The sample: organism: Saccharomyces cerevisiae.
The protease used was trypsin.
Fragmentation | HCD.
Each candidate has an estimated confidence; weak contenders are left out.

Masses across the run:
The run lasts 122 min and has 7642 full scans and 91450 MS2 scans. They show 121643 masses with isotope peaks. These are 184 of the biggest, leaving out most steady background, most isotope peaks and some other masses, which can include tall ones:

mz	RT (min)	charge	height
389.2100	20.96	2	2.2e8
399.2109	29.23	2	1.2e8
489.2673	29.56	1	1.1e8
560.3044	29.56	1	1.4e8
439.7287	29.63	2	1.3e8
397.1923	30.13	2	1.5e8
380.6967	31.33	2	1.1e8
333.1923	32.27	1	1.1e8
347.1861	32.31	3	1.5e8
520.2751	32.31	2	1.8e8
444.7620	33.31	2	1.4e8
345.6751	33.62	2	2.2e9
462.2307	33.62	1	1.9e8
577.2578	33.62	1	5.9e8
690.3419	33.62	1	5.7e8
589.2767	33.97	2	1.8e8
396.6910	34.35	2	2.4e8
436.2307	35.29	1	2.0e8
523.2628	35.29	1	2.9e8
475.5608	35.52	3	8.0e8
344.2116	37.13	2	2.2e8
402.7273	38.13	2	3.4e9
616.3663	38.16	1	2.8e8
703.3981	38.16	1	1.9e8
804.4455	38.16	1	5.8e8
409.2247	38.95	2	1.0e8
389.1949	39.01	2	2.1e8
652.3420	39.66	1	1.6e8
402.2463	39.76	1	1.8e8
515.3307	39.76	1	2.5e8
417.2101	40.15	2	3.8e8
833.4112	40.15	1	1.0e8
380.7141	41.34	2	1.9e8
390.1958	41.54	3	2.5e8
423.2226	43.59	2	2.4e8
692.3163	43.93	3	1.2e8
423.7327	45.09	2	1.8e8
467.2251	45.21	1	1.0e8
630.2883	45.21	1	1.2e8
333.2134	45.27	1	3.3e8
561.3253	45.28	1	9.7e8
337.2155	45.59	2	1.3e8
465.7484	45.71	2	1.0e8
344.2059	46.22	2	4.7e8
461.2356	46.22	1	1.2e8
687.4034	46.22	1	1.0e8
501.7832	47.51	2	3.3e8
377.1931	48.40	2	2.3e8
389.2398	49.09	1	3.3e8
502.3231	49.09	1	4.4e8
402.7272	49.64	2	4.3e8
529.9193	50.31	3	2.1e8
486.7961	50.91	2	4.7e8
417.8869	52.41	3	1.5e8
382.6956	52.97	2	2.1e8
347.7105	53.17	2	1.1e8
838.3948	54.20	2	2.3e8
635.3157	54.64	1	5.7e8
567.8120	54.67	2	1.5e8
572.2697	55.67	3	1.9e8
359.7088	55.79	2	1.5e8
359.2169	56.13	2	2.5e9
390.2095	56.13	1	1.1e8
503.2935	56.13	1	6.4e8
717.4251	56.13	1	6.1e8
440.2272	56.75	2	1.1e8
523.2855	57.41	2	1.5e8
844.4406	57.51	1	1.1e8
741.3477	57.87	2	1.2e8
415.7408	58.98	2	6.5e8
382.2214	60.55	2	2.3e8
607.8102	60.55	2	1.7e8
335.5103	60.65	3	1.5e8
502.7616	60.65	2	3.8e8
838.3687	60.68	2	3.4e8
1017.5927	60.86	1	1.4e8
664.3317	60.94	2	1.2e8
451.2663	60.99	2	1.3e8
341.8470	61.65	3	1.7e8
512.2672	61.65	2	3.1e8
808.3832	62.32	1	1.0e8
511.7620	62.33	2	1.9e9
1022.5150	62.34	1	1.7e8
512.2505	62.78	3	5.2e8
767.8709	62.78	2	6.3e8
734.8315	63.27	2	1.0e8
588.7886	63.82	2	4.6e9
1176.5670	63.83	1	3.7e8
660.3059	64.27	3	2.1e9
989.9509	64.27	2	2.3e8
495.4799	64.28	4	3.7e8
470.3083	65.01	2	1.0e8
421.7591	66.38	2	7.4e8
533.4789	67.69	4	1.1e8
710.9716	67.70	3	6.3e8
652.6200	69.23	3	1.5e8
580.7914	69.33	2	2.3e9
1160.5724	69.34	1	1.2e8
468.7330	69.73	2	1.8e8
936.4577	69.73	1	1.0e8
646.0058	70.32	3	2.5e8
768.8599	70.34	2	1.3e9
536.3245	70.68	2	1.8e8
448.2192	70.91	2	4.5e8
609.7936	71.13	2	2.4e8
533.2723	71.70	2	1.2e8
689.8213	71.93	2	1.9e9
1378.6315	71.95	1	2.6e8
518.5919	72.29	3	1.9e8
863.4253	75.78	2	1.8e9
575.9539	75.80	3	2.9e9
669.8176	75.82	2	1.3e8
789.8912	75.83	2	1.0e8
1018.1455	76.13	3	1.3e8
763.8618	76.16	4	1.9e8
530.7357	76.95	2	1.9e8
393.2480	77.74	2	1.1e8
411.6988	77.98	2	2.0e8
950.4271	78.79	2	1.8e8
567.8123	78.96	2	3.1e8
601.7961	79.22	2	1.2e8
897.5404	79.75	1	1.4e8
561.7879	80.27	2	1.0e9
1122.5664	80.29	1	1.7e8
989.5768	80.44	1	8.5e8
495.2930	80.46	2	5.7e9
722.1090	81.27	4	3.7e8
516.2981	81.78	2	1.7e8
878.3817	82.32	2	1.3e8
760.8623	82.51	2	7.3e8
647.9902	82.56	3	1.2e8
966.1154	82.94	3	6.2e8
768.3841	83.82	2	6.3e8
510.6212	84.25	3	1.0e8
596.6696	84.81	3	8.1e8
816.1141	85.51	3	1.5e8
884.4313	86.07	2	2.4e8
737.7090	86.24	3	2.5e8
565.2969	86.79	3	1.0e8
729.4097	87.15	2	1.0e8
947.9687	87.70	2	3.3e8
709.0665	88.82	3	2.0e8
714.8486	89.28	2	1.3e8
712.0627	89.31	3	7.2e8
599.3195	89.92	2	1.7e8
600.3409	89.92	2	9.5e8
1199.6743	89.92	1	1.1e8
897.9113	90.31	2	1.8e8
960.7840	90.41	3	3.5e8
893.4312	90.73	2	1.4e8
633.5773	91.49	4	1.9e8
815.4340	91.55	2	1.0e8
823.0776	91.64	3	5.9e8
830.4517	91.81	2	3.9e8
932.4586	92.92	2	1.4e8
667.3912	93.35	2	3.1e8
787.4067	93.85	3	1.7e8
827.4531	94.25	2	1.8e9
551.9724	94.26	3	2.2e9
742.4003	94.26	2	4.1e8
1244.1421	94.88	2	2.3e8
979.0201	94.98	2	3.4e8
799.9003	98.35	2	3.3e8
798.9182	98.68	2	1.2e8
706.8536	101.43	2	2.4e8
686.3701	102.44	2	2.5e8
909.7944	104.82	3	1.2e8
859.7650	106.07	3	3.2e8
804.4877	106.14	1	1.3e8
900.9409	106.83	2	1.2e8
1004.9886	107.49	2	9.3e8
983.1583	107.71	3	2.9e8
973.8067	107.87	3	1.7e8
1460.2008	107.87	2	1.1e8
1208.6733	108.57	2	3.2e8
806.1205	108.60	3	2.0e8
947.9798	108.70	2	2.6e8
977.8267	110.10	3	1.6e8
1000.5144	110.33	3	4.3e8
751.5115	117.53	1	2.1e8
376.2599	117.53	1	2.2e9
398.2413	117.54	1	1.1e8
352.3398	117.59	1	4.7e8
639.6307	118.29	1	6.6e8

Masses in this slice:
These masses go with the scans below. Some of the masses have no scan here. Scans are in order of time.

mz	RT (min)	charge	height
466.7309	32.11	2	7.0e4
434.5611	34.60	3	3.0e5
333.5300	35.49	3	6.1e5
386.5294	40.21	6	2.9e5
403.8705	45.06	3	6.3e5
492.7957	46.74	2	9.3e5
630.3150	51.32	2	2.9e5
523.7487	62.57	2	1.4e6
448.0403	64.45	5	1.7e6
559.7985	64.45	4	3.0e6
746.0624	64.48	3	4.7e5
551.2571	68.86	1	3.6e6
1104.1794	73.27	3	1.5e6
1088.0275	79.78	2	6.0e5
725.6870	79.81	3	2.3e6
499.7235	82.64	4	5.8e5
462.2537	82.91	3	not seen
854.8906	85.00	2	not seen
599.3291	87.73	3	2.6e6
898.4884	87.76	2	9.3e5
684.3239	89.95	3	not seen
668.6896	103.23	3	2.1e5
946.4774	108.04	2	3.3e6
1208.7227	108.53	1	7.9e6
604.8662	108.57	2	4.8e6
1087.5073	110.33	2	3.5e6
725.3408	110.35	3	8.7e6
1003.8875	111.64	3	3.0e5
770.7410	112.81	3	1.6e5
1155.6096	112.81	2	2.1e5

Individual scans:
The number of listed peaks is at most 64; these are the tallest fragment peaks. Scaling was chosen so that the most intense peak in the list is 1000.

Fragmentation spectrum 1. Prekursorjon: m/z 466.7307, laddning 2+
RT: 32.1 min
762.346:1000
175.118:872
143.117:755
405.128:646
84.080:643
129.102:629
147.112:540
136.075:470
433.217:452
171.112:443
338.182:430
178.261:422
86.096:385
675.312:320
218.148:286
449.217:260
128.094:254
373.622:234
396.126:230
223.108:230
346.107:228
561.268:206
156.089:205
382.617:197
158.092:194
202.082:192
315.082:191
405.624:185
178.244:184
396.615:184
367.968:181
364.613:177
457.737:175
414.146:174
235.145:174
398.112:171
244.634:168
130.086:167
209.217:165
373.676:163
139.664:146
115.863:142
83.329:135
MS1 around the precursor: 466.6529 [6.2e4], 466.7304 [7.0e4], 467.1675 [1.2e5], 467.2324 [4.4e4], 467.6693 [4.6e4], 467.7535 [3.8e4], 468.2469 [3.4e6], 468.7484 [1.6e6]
Fragment assignments: y1 +R = 175.118; y4 +SGN = 433.217; y5 +Q = 561.268; y6 +N = 675.312; y7 +S = 762.346; b2 +GI = 171.112; y1-17 = 158.092; a2 = 143.117; imm L/I = 86.096
Best candidate: GISNQSGNR
Confidence: high, 99%

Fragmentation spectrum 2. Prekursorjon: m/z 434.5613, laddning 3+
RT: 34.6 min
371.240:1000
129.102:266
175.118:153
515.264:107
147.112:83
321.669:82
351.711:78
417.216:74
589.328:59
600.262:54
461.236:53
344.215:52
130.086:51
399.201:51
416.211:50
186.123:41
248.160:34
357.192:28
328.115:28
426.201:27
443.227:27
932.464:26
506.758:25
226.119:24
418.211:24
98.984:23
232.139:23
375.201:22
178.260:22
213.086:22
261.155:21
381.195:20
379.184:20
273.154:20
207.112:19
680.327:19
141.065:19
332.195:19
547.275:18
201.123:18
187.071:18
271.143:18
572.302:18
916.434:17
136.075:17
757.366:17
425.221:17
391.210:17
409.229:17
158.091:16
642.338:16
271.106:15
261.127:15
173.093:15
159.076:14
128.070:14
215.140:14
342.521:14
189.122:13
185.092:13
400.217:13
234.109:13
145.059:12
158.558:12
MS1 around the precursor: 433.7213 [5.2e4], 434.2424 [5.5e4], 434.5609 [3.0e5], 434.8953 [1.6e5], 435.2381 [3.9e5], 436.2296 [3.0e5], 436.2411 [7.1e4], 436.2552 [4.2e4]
Fragment assignments: y1 +K = 147.112; y2 +N = 261.155; y3 +A = 332.195; y4 +E = 461.236; y5 +K = 589.328; y6(2+) +L = 351.711; y7(2+) +D = 409.229; y8 +D = 932.464; y9(2+) +P = 515.264; b2 +SG = 145.059; b3 +K = 273.154; b6 +PDD = 600.262; y1-18 = 129.102; y1-17 = 130.086; y4-18 = 443.227; y5-17 = 572.302; y7-18(2+) = 400.217; y9-17(2+) = 506.758; PDD internal = 328.115
Best candidate: SGKPDDLKEANK
Confidence: high, 99%

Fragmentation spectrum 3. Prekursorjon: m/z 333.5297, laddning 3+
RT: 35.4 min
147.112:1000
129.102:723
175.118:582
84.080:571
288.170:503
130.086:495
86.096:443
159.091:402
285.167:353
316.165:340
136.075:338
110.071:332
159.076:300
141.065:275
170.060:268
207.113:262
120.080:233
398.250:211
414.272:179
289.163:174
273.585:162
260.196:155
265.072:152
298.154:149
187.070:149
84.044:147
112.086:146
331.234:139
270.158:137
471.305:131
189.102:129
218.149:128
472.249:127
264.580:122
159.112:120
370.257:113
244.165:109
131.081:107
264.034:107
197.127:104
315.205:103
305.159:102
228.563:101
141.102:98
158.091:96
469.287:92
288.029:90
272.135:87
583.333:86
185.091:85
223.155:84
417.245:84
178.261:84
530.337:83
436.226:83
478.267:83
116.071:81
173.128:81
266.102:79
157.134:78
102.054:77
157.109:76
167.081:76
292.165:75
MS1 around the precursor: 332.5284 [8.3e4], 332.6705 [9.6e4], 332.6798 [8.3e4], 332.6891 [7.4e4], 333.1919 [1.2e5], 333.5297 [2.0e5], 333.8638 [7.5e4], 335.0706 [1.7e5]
Fragment assignments: y1 +K = 147.112; y2 +A = 218.149; y3 +P = 315.205; b2 +RQ = 285.167; b3 +L = 398.250; b4 +A = 469.287; b5 +N = 583.333; b5(2+) = 292.165; y1-18 = 129.102; y1-17 = 130.086; a3 = 370.257; imm Q-17 = 84.044; imm K-17 = 84.080; imm L/I = 86.096; imm R-17 = 112.086
Best candidate: RQLANTPAK
Confidence: high, 99%

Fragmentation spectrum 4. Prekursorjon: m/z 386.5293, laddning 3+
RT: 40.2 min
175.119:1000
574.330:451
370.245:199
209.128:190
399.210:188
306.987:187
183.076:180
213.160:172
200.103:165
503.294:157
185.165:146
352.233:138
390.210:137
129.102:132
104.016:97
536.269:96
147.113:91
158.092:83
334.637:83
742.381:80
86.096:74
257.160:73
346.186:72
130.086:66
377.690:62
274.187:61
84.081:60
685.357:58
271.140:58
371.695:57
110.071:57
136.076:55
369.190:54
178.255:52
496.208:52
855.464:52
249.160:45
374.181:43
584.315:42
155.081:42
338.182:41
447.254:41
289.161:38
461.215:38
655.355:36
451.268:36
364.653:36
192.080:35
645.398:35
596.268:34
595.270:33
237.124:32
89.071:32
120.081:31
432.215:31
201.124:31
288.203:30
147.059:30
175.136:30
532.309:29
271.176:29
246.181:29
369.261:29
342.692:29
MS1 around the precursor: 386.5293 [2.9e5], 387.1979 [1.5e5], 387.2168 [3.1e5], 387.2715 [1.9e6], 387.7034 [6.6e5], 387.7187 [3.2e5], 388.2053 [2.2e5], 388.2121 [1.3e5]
Fragment assignments: y1 +K = 147.113; y2 +V = 246.181; y4 +SN = 447.254; y5 +H = 584.315; y6 +A = 655.355; y7 +S = 742.381; y7(2+) = 371.695; y8 +I = 855.464; y1-18 = 129.102; y1-17 = 130.086; a1 = 147.059; imm K-17 = 84.081; imm L/I = 86.096; imm H = 110.071
Best candidate: C[+71.0371]QISAHSNVK
Confidence: fairly high, 90%

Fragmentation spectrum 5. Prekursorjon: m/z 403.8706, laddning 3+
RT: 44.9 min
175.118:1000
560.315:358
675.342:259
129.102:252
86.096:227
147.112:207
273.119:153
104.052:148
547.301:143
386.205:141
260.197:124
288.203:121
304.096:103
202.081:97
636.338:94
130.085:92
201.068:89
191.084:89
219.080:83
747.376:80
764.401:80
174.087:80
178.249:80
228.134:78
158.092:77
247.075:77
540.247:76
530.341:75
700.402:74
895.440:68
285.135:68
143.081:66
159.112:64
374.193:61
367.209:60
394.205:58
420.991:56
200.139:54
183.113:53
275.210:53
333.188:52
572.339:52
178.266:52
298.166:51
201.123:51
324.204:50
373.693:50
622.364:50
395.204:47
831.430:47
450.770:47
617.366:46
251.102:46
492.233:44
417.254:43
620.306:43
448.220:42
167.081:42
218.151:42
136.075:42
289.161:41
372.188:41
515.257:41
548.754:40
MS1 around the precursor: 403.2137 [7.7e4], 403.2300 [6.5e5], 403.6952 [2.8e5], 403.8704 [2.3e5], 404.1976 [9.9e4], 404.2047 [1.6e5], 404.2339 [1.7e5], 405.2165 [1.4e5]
Fragment assignments: y1 +K = 147.112; y2 +K = 275.210; y5 +DVM[+15.9949] = 636.338; y6 +Q = 764.401; y7 +M = 895.440; y7(2+) = 448.220; y9(2+) +NS = 548.754; b2 +IN = 228.134; y1-18 = 129.102; y1-17 = 130.085; y5-64 = 572.339; y6-64 = 700.402; y6-17 = 747.376; y6-18(2+) = 373.693; y6-17(2+) = 374.193; y9-17(2+) = 540.247; a2 = 200.139; imm L/I = 86.096; imm M = 104.052
Best candidate: INSMQDVM[+15.9949]KK
Confidence: high, 99%

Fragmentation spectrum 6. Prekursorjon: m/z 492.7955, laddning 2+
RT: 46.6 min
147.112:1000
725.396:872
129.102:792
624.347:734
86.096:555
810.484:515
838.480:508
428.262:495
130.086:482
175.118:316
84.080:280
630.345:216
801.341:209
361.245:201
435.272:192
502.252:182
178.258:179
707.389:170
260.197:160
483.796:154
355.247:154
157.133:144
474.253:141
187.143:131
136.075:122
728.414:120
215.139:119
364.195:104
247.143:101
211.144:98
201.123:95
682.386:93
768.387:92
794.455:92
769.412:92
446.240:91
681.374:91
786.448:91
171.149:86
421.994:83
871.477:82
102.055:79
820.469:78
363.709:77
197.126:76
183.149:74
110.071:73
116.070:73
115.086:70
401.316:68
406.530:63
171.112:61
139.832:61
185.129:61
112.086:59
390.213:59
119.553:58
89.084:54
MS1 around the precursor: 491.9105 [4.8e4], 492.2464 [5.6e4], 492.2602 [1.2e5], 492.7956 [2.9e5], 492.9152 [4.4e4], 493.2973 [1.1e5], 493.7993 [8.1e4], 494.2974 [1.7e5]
Fragment assignments: y1 +K = 147.112; y2 +I = 260.197; y3 +T = 361.245; y6 +PGD = 630.345; y7 +R = 786.448; b3 +VVR = 355.247; b6 +PGD = 624.347; b7 +T = 725.396; b8 +I = 838.480; y1-18 = 129.102; y1-17 = 130.086; b4-17 = 435.272; b7-18 = 707.389; b8-18 = 820.469; a2 = 171.149; a8 = 810.484; p-18(2+) = 483.796; TI-28 internal = 187.143; TI internal = 215.139; imm K-17 = 84.080; imm L/I = 86.096; imm R-17 = 112.086
Best candidate: VVRPGDTIK
Confidence: high, 99%

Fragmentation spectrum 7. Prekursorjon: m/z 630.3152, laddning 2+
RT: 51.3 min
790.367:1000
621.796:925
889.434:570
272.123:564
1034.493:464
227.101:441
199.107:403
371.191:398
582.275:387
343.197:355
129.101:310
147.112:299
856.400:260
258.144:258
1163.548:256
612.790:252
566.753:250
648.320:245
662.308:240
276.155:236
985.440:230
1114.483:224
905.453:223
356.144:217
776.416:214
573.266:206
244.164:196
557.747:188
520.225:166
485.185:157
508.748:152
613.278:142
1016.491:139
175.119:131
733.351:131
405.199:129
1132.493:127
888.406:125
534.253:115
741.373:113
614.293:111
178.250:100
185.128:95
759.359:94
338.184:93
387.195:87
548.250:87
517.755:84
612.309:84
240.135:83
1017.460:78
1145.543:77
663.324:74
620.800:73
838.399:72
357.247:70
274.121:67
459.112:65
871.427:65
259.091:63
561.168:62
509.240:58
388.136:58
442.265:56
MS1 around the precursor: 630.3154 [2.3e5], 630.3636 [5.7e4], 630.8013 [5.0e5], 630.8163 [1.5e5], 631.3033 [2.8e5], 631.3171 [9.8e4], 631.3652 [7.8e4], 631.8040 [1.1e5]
Fragment assignments: y1 +K = 147.112; y5 = 534.253; y7 +GA = 662.308; y8 +A = 733.351; y9 +G = 790.367; y10 +V = 889.434; b3 +VGD = 272.123; b4 +V = 371.191; y10-18 = 871.427; a2 = 129.101; a4 = 343.197; p-17(2+) = 621.796
Best candidate: VGDVVGAGATGNDK
Confidence: high, 99%

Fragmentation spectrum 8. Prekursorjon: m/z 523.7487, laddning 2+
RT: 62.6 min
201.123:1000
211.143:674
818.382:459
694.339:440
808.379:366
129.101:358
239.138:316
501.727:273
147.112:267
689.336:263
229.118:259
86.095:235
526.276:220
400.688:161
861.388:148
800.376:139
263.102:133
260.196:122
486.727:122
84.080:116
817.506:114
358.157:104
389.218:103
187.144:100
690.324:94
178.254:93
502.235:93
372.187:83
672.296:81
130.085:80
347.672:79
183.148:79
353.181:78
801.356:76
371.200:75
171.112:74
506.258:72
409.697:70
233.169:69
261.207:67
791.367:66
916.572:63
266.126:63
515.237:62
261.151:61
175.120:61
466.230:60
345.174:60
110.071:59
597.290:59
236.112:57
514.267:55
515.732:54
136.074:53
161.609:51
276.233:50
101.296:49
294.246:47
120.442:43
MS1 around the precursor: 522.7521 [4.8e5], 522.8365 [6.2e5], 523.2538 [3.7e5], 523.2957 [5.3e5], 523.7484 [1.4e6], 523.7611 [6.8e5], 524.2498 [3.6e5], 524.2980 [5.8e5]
Fragment assignments: y1 +K = 147.112; y2 +N = 261.151; y3 +Q = 389.218; y4 +H = 526.276; y5 +Y = 689.336; y5(2+) = 345.174; y6 +E = 818.382; y6(2+) = 409.697; y7(2+) +I = 466.230; b2 +DI = 229.118; b3 +E = 358.157; y1-18 = 129.101; y1-17 = 130.085; y3-17 = 372.187; y6-18 = 800.376; y6-17 = 801.356; y6-18(2+) = 400.688; a2 = 201.123; p-17(2+) = 515.237; HQ internal = 266.126; imm K-17 = 84.080; imm L/I = 86.095; imm H = 110.071; imm Y = 136.074
Best candidate: DIEYHQNK
Confidence: high, 99%

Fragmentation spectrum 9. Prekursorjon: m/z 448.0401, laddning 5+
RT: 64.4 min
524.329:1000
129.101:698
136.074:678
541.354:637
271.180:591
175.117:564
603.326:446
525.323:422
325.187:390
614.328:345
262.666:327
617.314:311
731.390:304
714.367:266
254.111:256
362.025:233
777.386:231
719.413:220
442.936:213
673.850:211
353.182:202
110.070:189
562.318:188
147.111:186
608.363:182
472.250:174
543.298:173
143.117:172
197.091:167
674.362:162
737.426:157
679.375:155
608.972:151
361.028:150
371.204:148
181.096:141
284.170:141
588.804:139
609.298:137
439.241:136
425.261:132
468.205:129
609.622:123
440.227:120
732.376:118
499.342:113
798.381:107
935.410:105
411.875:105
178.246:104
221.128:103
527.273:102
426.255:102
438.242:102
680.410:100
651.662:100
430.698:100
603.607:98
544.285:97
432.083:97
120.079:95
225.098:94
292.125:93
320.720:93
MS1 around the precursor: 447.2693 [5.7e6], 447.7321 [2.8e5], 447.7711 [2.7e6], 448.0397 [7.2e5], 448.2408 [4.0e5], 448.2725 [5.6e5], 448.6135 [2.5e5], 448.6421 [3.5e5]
Fragment assignments: y1 +K = 147.111; y2 +H = 284.170; y3 +S = 371.204; y4 +T = 472.250; y5 +A = 543.298; y6 +A = 614.328; y7 +Y = 777.386; y16(3+) = 608.972; b12(2+) = 673.850; b18(3+) = 651.662; y1-18 = 129.101; y14-18(2+) = 798.381; a2 = 143.117; imm H = 110.070; imm Y = 136.074
Best candidate: IGLKPNDDDKLHLYAATSHK
Confidence: fairly high, 90%

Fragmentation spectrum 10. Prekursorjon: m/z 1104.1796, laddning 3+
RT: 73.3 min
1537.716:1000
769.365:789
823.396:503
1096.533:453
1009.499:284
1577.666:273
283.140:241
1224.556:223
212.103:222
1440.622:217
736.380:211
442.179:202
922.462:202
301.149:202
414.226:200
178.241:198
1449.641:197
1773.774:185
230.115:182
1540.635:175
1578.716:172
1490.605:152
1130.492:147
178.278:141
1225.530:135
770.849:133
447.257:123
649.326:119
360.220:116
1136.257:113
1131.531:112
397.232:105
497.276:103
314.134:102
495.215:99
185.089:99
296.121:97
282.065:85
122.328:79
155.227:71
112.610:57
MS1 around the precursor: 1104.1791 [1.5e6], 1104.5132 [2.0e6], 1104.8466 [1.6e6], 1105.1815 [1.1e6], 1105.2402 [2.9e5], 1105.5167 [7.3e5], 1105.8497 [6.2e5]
Fragment assignments: y3 +NVK = 360.220; y4 +S = 447.257; y6 +AM = 649.326; y7 +S = 736.380; y8 +S = 823.396; y9 +V = 922.462; y10 +S = 1009.499; y11 +S = 1096.533; y15 = 1537.716; y15(2+) = 769.365; b3 +AAS = 230.115; b4 +A = 301.149; b16 = 1577.666; y28-17(2+) = 1440.622; b3-18 = 212.103; b4-18 = 283.140; b6-18 = 497.276; PSE internal = 314.134
Best candidate: AASALTESSDNEKDASPVPSEQSSVSSAMSNVK
Confidence: fairly high, 90%

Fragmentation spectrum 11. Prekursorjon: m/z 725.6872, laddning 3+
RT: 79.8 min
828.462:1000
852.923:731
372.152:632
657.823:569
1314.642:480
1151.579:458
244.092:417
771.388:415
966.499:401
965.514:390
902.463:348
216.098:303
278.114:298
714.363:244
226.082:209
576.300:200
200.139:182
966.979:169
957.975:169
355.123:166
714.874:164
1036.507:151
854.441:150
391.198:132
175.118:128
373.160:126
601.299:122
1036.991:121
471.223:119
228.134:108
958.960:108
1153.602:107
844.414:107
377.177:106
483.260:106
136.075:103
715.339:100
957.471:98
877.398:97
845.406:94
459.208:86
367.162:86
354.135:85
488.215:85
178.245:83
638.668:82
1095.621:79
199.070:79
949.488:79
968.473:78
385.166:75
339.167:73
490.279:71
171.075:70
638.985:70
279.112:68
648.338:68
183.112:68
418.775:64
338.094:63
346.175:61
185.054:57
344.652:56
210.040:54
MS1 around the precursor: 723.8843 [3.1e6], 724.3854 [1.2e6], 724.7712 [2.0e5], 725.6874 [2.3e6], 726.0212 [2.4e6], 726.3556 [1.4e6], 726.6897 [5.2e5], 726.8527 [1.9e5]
Fragment assignments: y1 +R = 175.118; y7 = 828.462; y8 +H = 965.514; y8(2+) = 483.260; y10 +GE = 1151.579; y10(2+) = 576.300; y11 +Y = 1314.642; y11(2+) = 657.823; y12(2+) +I = 714.363; y13(2+) +N = 771.388; y14(2+) +Y = 852.923; y15(2+) +V = 902.463; y16(2+) +Q = 966.499; b2 +NE = 244.092; b3 +Q = 372.152; b4 +V = 471.223; y14-17(2+) = 844.414; y16-18(2+) = 957.471; y16-17(2+) = 957.975; b2-18 = 226.082; b3-18 = 354.135; b3-17 = 355.123; a2 = 216.098; QV-28 internal = 200.139; QV internal = 228.134; YN internal = 278.114; QVY internal = 391.198; imm Y = 136.075
Best candidate: NEQVYNIYGEHPNSELLR
Confidence: high, 99%

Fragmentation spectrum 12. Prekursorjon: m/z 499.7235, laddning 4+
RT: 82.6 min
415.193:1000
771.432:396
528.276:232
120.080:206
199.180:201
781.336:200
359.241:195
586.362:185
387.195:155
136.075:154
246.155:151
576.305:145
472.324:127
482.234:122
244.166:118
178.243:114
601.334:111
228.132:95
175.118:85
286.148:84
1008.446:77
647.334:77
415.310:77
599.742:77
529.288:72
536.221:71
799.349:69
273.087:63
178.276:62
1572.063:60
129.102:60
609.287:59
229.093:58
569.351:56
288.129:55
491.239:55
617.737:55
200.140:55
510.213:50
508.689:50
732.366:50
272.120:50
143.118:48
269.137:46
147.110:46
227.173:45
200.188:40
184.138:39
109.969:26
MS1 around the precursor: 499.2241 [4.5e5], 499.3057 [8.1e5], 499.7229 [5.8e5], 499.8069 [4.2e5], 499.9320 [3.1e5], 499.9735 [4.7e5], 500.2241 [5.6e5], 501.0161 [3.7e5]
Fragment assignments: no assignments
Best candidate: no peptide assigned

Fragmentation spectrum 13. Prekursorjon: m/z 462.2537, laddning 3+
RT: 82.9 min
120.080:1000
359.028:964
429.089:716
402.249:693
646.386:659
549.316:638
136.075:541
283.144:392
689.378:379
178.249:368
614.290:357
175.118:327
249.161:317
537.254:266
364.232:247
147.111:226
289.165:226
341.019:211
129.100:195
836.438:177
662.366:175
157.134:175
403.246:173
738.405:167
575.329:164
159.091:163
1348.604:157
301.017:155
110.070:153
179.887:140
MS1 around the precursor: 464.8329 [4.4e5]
Fragment assignments: y1 +R = 175.118; y2 +N = 289.165; y3 +L = 402.249; y4 +F = 549.316; b3 +ILH = 364.232; b5 +PN = 575.329; b6 +N = 689.378; b7 +F = 836.438; imm H = 110.070; imm F = 120.080
Best candidate: ILHPNNFFLNR
Confidence: high, 99%

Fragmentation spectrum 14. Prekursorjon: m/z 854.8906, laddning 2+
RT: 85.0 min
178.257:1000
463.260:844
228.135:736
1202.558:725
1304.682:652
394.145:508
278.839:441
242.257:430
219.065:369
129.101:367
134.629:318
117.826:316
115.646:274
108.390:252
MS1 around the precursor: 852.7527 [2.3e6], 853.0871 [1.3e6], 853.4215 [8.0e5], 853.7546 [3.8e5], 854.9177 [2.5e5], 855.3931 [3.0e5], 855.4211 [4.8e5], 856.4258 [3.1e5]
Fragment assignments: y10 = 1202.558; b3 +[+42.0106]-M[+15.9949]FG = 394.145; y1-18 = 129.101
Best candidate: [+42.0106]-M[+15.9949]FGLPQQEVSEEEK
Confidence: low, 60%

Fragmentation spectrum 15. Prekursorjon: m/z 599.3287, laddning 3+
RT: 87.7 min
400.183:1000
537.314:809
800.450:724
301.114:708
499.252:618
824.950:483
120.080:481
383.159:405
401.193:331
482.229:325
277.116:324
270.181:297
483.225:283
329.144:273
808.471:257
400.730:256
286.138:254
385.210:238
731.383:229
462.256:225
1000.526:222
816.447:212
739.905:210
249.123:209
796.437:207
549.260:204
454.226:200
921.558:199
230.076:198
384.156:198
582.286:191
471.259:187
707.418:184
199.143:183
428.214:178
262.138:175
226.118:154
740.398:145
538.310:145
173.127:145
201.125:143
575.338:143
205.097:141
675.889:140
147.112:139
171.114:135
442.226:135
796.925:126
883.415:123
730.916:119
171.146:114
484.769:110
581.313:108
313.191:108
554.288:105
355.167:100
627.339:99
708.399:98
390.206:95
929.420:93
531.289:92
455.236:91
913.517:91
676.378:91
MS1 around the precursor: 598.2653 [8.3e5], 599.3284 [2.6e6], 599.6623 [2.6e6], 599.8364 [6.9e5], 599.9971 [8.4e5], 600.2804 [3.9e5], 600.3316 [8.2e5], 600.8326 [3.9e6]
Fragment assignments: y1 +K = 147.112; y2 +D = 262.138; y4 +SI = 462.256; y5 +I = 575.338; y7 +PQ = 800.450; y7(2+) = 400.730; y8 +L = 913.517; y13(2+) = 739.905; y14(2+) +I = 796.437; y15(2+) +G = 824.950; b2 +FG = 205.097; b8(2+) = 442.226; y13-17(2+) = 731.383; b15-18(2+) = 816.447; imm F = 120.080
Best candidate: FGIQVNHSLPQISIDK
Confidence: high, 99%

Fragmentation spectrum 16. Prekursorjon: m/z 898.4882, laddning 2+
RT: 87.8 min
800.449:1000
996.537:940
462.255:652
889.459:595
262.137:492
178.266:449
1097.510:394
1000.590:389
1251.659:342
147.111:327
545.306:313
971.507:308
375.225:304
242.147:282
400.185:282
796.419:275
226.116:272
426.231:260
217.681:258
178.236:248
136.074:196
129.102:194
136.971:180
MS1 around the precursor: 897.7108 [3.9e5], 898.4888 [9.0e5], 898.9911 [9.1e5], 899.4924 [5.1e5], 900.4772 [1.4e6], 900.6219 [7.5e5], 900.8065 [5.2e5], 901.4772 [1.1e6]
Same neutral mass as scan 15, at another charge and at about the same time. Shared peaks include that scan's y1, y2, y4 and y7.
Fragment assignments: y1 +K = 147.111; y2 +D = 262.137; y3 +I = 375.225; y4 +S = 462.255; y7 +PQI = 800.449; y11 = 1251.659; b5 = 545.306; b7 +NH = 796.419; b9 +SL = 996.537; y1-18 = 129.102; PQ internal = 226.116; SLPQ internal = 426.231
Best candidate: FGIQVNHSLPQISIDK
Confidence: fairly high, 90%

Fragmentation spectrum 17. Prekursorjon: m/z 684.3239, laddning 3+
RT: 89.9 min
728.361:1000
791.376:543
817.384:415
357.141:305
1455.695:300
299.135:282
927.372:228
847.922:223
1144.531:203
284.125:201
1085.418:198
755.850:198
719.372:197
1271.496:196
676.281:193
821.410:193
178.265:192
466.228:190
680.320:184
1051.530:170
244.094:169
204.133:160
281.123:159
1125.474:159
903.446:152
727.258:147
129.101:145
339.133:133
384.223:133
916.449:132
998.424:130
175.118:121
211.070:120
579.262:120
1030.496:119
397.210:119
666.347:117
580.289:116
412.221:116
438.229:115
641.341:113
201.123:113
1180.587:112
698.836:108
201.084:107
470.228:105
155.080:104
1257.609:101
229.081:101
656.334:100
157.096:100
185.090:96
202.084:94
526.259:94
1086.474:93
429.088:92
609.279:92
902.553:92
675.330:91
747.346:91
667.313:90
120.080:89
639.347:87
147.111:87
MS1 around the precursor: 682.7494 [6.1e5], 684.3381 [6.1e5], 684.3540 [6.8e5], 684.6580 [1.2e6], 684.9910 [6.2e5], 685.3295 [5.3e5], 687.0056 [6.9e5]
Fragment assignments: y1 +K = 147.111; y2 +G = 204.133; y5 +EFE = 609.279; y9 = 1051.530; y10 +E = 1180.587; y12(2+) +DT = 698.836; y13(2+) +N = 755.850; y14(2+) +A = 791.376; y15(2+) +L = 847.922; b2 +[+42.0106]-AD = 229.081; b3 +Q = 357.141; b4 +L = 470.228; y1-18 = 129.101; y6-18 = 719.372; y13-17(2+) = 747.346; y16-17(2+) = 903.446; b2-18 = 211.070; b3-18 = 339.133; a2 = 201.084; imm F = 120.080
Best candidate: [+42.0106]-ADQLANDTENSLKEFEGK
Confidence: low, 55%
Could also be: [+42.0106]-ADQLANDTENSIKEFEGK (very low, 30%)

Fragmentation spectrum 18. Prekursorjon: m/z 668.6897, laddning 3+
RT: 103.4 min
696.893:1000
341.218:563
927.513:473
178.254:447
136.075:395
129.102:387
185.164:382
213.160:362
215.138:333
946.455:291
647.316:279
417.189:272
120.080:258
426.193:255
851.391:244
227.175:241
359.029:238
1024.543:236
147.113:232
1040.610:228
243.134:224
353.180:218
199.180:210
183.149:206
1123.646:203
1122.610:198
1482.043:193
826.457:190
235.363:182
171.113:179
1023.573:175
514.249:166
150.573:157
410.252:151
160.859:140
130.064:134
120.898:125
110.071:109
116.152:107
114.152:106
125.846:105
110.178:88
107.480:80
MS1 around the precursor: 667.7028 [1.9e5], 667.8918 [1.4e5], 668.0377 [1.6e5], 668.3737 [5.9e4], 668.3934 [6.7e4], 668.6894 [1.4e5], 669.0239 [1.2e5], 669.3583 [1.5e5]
Fragment assignments: y1 +K = 147.113; y3 +PP = 341.218; y3(2+) = 171.113; y8 = 826.457; y9 +T = 927.513; y10 +I = 1040.610; b7 = 851.391; b7(2+) = 426.193; b11(2+) = 647.316; y1-18 = 129.102; y10-17 = 1023.573; b7-18(2+) = 417.189; b8-18 = 946.455; imm H = 110.071; imm F = 120.080
Best candidate: DHVHQFSIITDLLGSPPK
Confidence: fairly high, 90%

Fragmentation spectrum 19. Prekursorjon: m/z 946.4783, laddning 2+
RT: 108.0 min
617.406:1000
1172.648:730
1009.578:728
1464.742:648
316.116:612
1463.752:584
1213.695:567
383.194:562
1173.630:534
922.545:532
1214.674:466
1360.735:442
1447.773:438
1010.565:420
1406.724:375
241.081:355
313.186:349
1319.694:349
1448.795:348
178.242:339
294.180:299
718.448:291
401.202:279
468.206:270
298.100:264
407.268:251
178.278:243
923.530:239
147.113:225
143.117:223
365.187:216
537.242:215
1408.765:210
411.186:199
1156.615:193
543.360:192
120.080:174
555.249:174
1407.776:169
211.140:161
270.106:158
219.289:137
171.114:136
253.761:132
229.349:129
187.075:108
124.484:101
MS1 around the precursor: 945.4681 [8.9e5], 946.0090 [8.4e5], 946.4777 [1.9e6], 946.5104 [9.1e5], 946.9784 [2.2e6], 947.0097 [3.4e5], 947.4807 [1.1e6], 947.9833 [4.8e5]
Fragment assignments: y1 +K = 147.113; y2 +F = 294.180; y3 +L = 407.268; y5 +PI = 617.406; y6 +T = 718.448; y8 +GF = 922.545; y9 +S = 1009.578; y10 +Y = 1172.648; y11 +F = 1319.694; y12 +S = 1406.724; y13 +G = 1463.752; b3 +EEG = 316.116; b2-18 = 241.081; b3-18 = 298.100; b4-18 = 411.186; b5-18 = 468.206; b6-18 = 555.249; GI-28 internal = 143.117; GI internal = 171.114; imm F = 120.080
Best candidate: EEGIGSFYSGFTPILFK
Confidence: high, 99%

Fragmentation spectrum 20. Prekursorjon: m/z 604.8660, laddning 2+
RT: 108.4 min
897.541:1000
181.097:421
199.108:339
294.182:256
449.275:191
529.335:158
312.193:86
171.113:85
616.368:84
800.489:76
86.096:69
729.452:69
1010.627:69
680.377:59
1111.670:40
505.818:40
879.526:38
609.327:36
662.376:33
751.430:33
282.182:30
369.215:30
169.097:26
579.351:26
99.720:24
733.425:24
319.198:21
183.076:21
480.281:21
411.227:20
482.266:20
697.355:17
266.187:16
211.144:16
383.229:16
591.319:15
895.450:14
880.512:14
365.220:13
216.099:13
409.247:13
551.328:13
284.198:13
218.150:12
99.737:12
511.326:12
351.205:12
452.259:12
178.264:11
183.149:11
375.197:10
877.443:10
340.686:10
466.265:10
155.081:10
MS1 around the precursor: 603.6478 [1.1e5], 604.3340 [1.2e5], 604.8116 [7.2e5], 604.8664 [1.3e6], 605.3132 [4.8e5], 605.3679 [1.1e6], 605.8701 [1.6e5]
Fragment assignments: y2 +AK = 218.150; y3 +T = 319.198; y5 +PL = 529.335; y6 +S = 616.368; y7 +L = 729.452; y8 +A = 800.489; y9 +P = 897.541; y9(2+) = 449.275; y10 +I = 1010.627; y10(2+) = 505.818; y11 +T = 1111.670; b2 +PT = 199.108; b3 +I = 312.193; b4 +P = 409.247; b5 +A = 480.281; y5-18 = 511.326; y9-18 = 879.526; y9-17 = 880.512; b2-18 = 181.097; b3-18 = 294.182; a2 = 171.113; a3 = 284.198; PA internal = 169.097; IP-28 internal = 183.149; IP internal = 211.144; IPA internal = 282.182; PALS internal = 369.215; TIPA internal = 383.229; PALSP internal = 466.265; PALSPL internal = 579.351; imm L/I = 86.096
Best candidate: PTIPALSPLTAK
Confidence: high, 99%

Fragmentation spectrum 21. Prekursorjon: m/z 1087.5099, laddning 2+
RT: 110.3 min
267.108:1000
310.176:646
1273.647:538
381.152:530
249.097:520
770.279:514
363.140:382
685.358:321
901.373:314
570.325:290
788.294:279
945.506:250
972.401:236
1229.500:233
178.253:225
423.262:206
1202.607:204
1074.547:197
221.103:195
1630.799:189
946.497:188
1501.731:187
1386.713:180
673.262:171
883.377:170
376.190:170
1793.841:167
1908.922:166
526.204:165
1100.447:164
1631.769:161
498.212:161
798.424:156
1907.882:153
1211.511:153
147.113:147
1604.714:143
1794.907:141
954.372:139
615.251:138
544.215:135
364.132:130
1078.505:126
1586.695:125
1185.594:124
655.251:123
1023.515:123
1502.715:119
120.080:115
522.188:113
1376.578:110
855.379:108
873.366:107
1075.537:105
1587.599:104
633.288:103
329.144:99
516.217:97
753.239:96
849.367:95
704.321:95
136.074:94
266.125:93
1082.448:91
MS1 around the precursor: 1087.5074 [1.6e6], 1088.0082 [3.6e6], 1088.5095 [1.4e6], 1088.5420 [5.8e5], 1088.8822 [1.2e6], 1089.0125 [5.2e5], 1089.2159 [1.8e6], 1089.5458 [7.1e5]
Fragment assignments: y1 +K = 147.113; y2 +Y = 310.176; y3 +I = 423.262; y4 +F = 570.325; y5 +D = 685.358; y6 +I = 798.424; y7 +F = 945.506; y8 +E = 1074.547; y9 +Q = 1202.607; y10 +A = 1273.647; y11 +I = 1386.713; y12 +D = 1501.731; y13 +E = 1630.799; y14 +Y = 1793.841; y15 +N = 1907.882; b2 +EH = 267.108; b3 +N = 381.152; b4 +Y = 544.215; b5 +E = 673.262; b6 +D = 788.294; b7 +I = 901.373; b8 +A = 972.401; b9 +Q = 1100.447; b10 +E = 1229.500; b10(2+) = 615.251; b11 +F = 1376.578; b13 +ID = 1604.714; y9-17 = 1185.594; b2-18 = 249.097; b3-18 = 363.140; b3-17 = 364.132; b4-18 = 526.204; b5-18 = 655.251; b6-18 = 770.279; b9-18 = 1082.448; b10-18 = 1211.511; b13-18 = 1586.695; a4 = 516.217; a7 = 873.366; p-18(2+) = 1078.505; AQE internal = 329.144; imm F = 120.080; imm Y = 136.074
Best candidate: EHNYEDIAQEFIDFIYK
Confidence: high, 99%

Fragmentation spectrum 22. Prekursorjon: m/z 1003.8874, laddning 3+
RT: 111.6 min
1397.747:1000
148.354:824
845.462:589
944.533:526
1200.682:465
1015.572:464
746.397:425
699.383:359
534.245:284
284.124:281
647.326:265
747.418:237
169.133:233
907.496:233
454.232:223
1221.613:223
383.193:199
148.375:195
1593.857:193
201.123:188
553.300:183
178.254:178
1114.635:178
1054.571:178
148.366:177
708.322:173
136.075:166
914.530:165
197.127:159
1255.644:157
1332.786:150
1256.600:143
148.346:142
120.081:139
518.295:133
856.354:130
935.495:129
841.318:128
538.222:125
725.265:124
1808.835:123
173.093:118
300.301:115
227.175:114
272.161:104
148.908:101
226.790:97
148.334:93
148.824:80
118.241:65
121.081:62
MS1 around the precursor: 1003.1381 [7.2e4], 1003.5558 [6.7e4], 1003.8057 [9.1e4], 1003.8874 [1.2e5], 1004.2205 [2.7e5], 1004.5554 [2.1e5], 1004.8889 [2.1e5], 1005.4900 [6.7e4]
Fragment assignments: y4 = 534.245; y5 +I = 647.326; y6 +V = 746.397; y7 +V = 845.462; y8 +V = 944.533; y9 +A = 1015.572; y10 +V = 1114.635; y13 +PGE = 1397.747; y13(2+) = 699.383; y15 +PV = 1593.857; b2 +TA = 173.093; b3 +V = 272.161; b5 +FV = 518.295; b9-18 = 914.530; PV-28 internal = 169.133; PV internal = 197.127; LS internal = 201.123; PGE internal = 284.124; VPGE internal = 383.193; QLDP internal = 454.232; PGEVAV internal = 553.300; imm F = 120.081
Best candidate: TAVFVLSTLQQLDPVPGEVAVVVIC[+71.0371]NAR
Confidence: fairly high, 90%

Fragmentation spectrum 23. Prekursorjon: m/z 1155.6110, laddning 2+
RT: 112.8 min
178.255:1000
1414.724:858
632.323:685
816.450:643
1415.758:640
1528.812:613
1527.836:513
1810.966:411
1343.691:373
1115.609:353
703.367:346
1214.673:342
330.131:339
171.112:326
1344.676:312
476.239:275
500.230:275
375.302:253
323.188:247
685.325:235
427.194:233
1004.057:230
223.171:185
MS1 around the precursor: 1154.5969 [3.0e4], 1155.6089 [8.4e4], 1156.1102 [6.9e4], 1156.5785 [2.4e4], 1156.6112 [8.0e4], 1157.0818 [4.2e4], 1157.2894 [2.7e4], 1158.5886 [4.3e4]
Fragment assignments: y4 = 476.239; y6 +GV = 632.323; y7 +A = 703.367; y8 +L = 816.450; y11 +EAV = 1115.609; y12 +V = 1214.673; y13 +E = 1343.691; y14 +A = 1414.724; y15 +L = 1527.836; y18 +PSV = 1810.966; b2 +VA = 171.112; b5 +VDD = 500.230; VDD internal = 330.131
Best candidate: VAVDDPSVLAEVEAVLAGVEAEK
Confidence: high, 99%

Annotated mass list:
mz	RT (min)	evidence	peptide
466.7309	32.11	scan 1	GISNQSGNR
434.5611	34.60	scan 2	SGKPDDLKEANK
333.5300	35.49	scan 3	RQLANTPAK
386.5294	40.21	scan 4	C[+71.0371]QISAHSNVK
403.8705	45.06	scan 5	INSMQDVM[+15.9949]KK
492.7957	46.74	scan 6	VVRPGDTIK
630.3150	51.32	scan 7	VGDVVGAGATGNDK
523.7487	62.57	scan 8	DIEYHQNK
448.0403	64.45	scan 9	IGLKPNDDDKLHLYAATSHK
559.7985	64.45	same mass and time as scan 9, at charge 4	IGLKPNDDDKLHLYAATSHK
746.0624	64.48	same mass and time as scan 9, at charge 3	IGLKPNDDDKLHLYAATSHK
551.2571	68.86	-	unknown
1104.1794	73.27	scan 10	AASALTESSDNEKDASPVPSEQSSVSSAMSNVK
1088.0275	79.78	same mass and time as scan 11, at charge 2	NEQVYNIYGEHPNSELLR
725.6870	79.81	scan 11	NEQVYNIYGEHPNSELLR
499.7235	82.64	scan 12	unknown
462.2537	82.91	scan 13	ILHPNNFFLNR
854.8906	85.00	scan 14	[+42.0106]-M[+15.9949]FGLPQQEVSEEEK (uncertain)
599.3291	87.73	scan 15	FGIQVNHSLPQISIDK
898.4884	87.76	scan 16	FGIQVNHSLPQISIDK
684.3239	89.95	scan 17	[+42.0106]-ADQLANDTENSLKEFEGK (I or L uncertain)
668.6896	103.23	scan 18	DHVHQFSIITDLLGSPPK
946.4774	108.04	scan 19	EEGIGSFYSGFTPILFK
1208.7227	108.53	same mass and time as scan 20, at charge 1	PTIPALSPLTAK
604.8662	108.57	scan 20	PTIPALSPLTAK
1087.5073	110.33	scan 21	EHNYEDIAQEFIDFIYK
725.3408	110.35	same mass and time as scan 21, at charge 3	EHNYEDIAQEFIDFIYK
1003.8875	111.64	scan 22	TAVFVLSTLQQLDPVPGEVAVVVIC[+71.0371]NAR
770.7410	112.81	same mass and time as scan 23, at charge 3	VAVDDPSVLAEVEAVLAGVEAEK
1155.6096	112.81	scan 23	VAVDDPSVLAEVEAVLAGVEAEK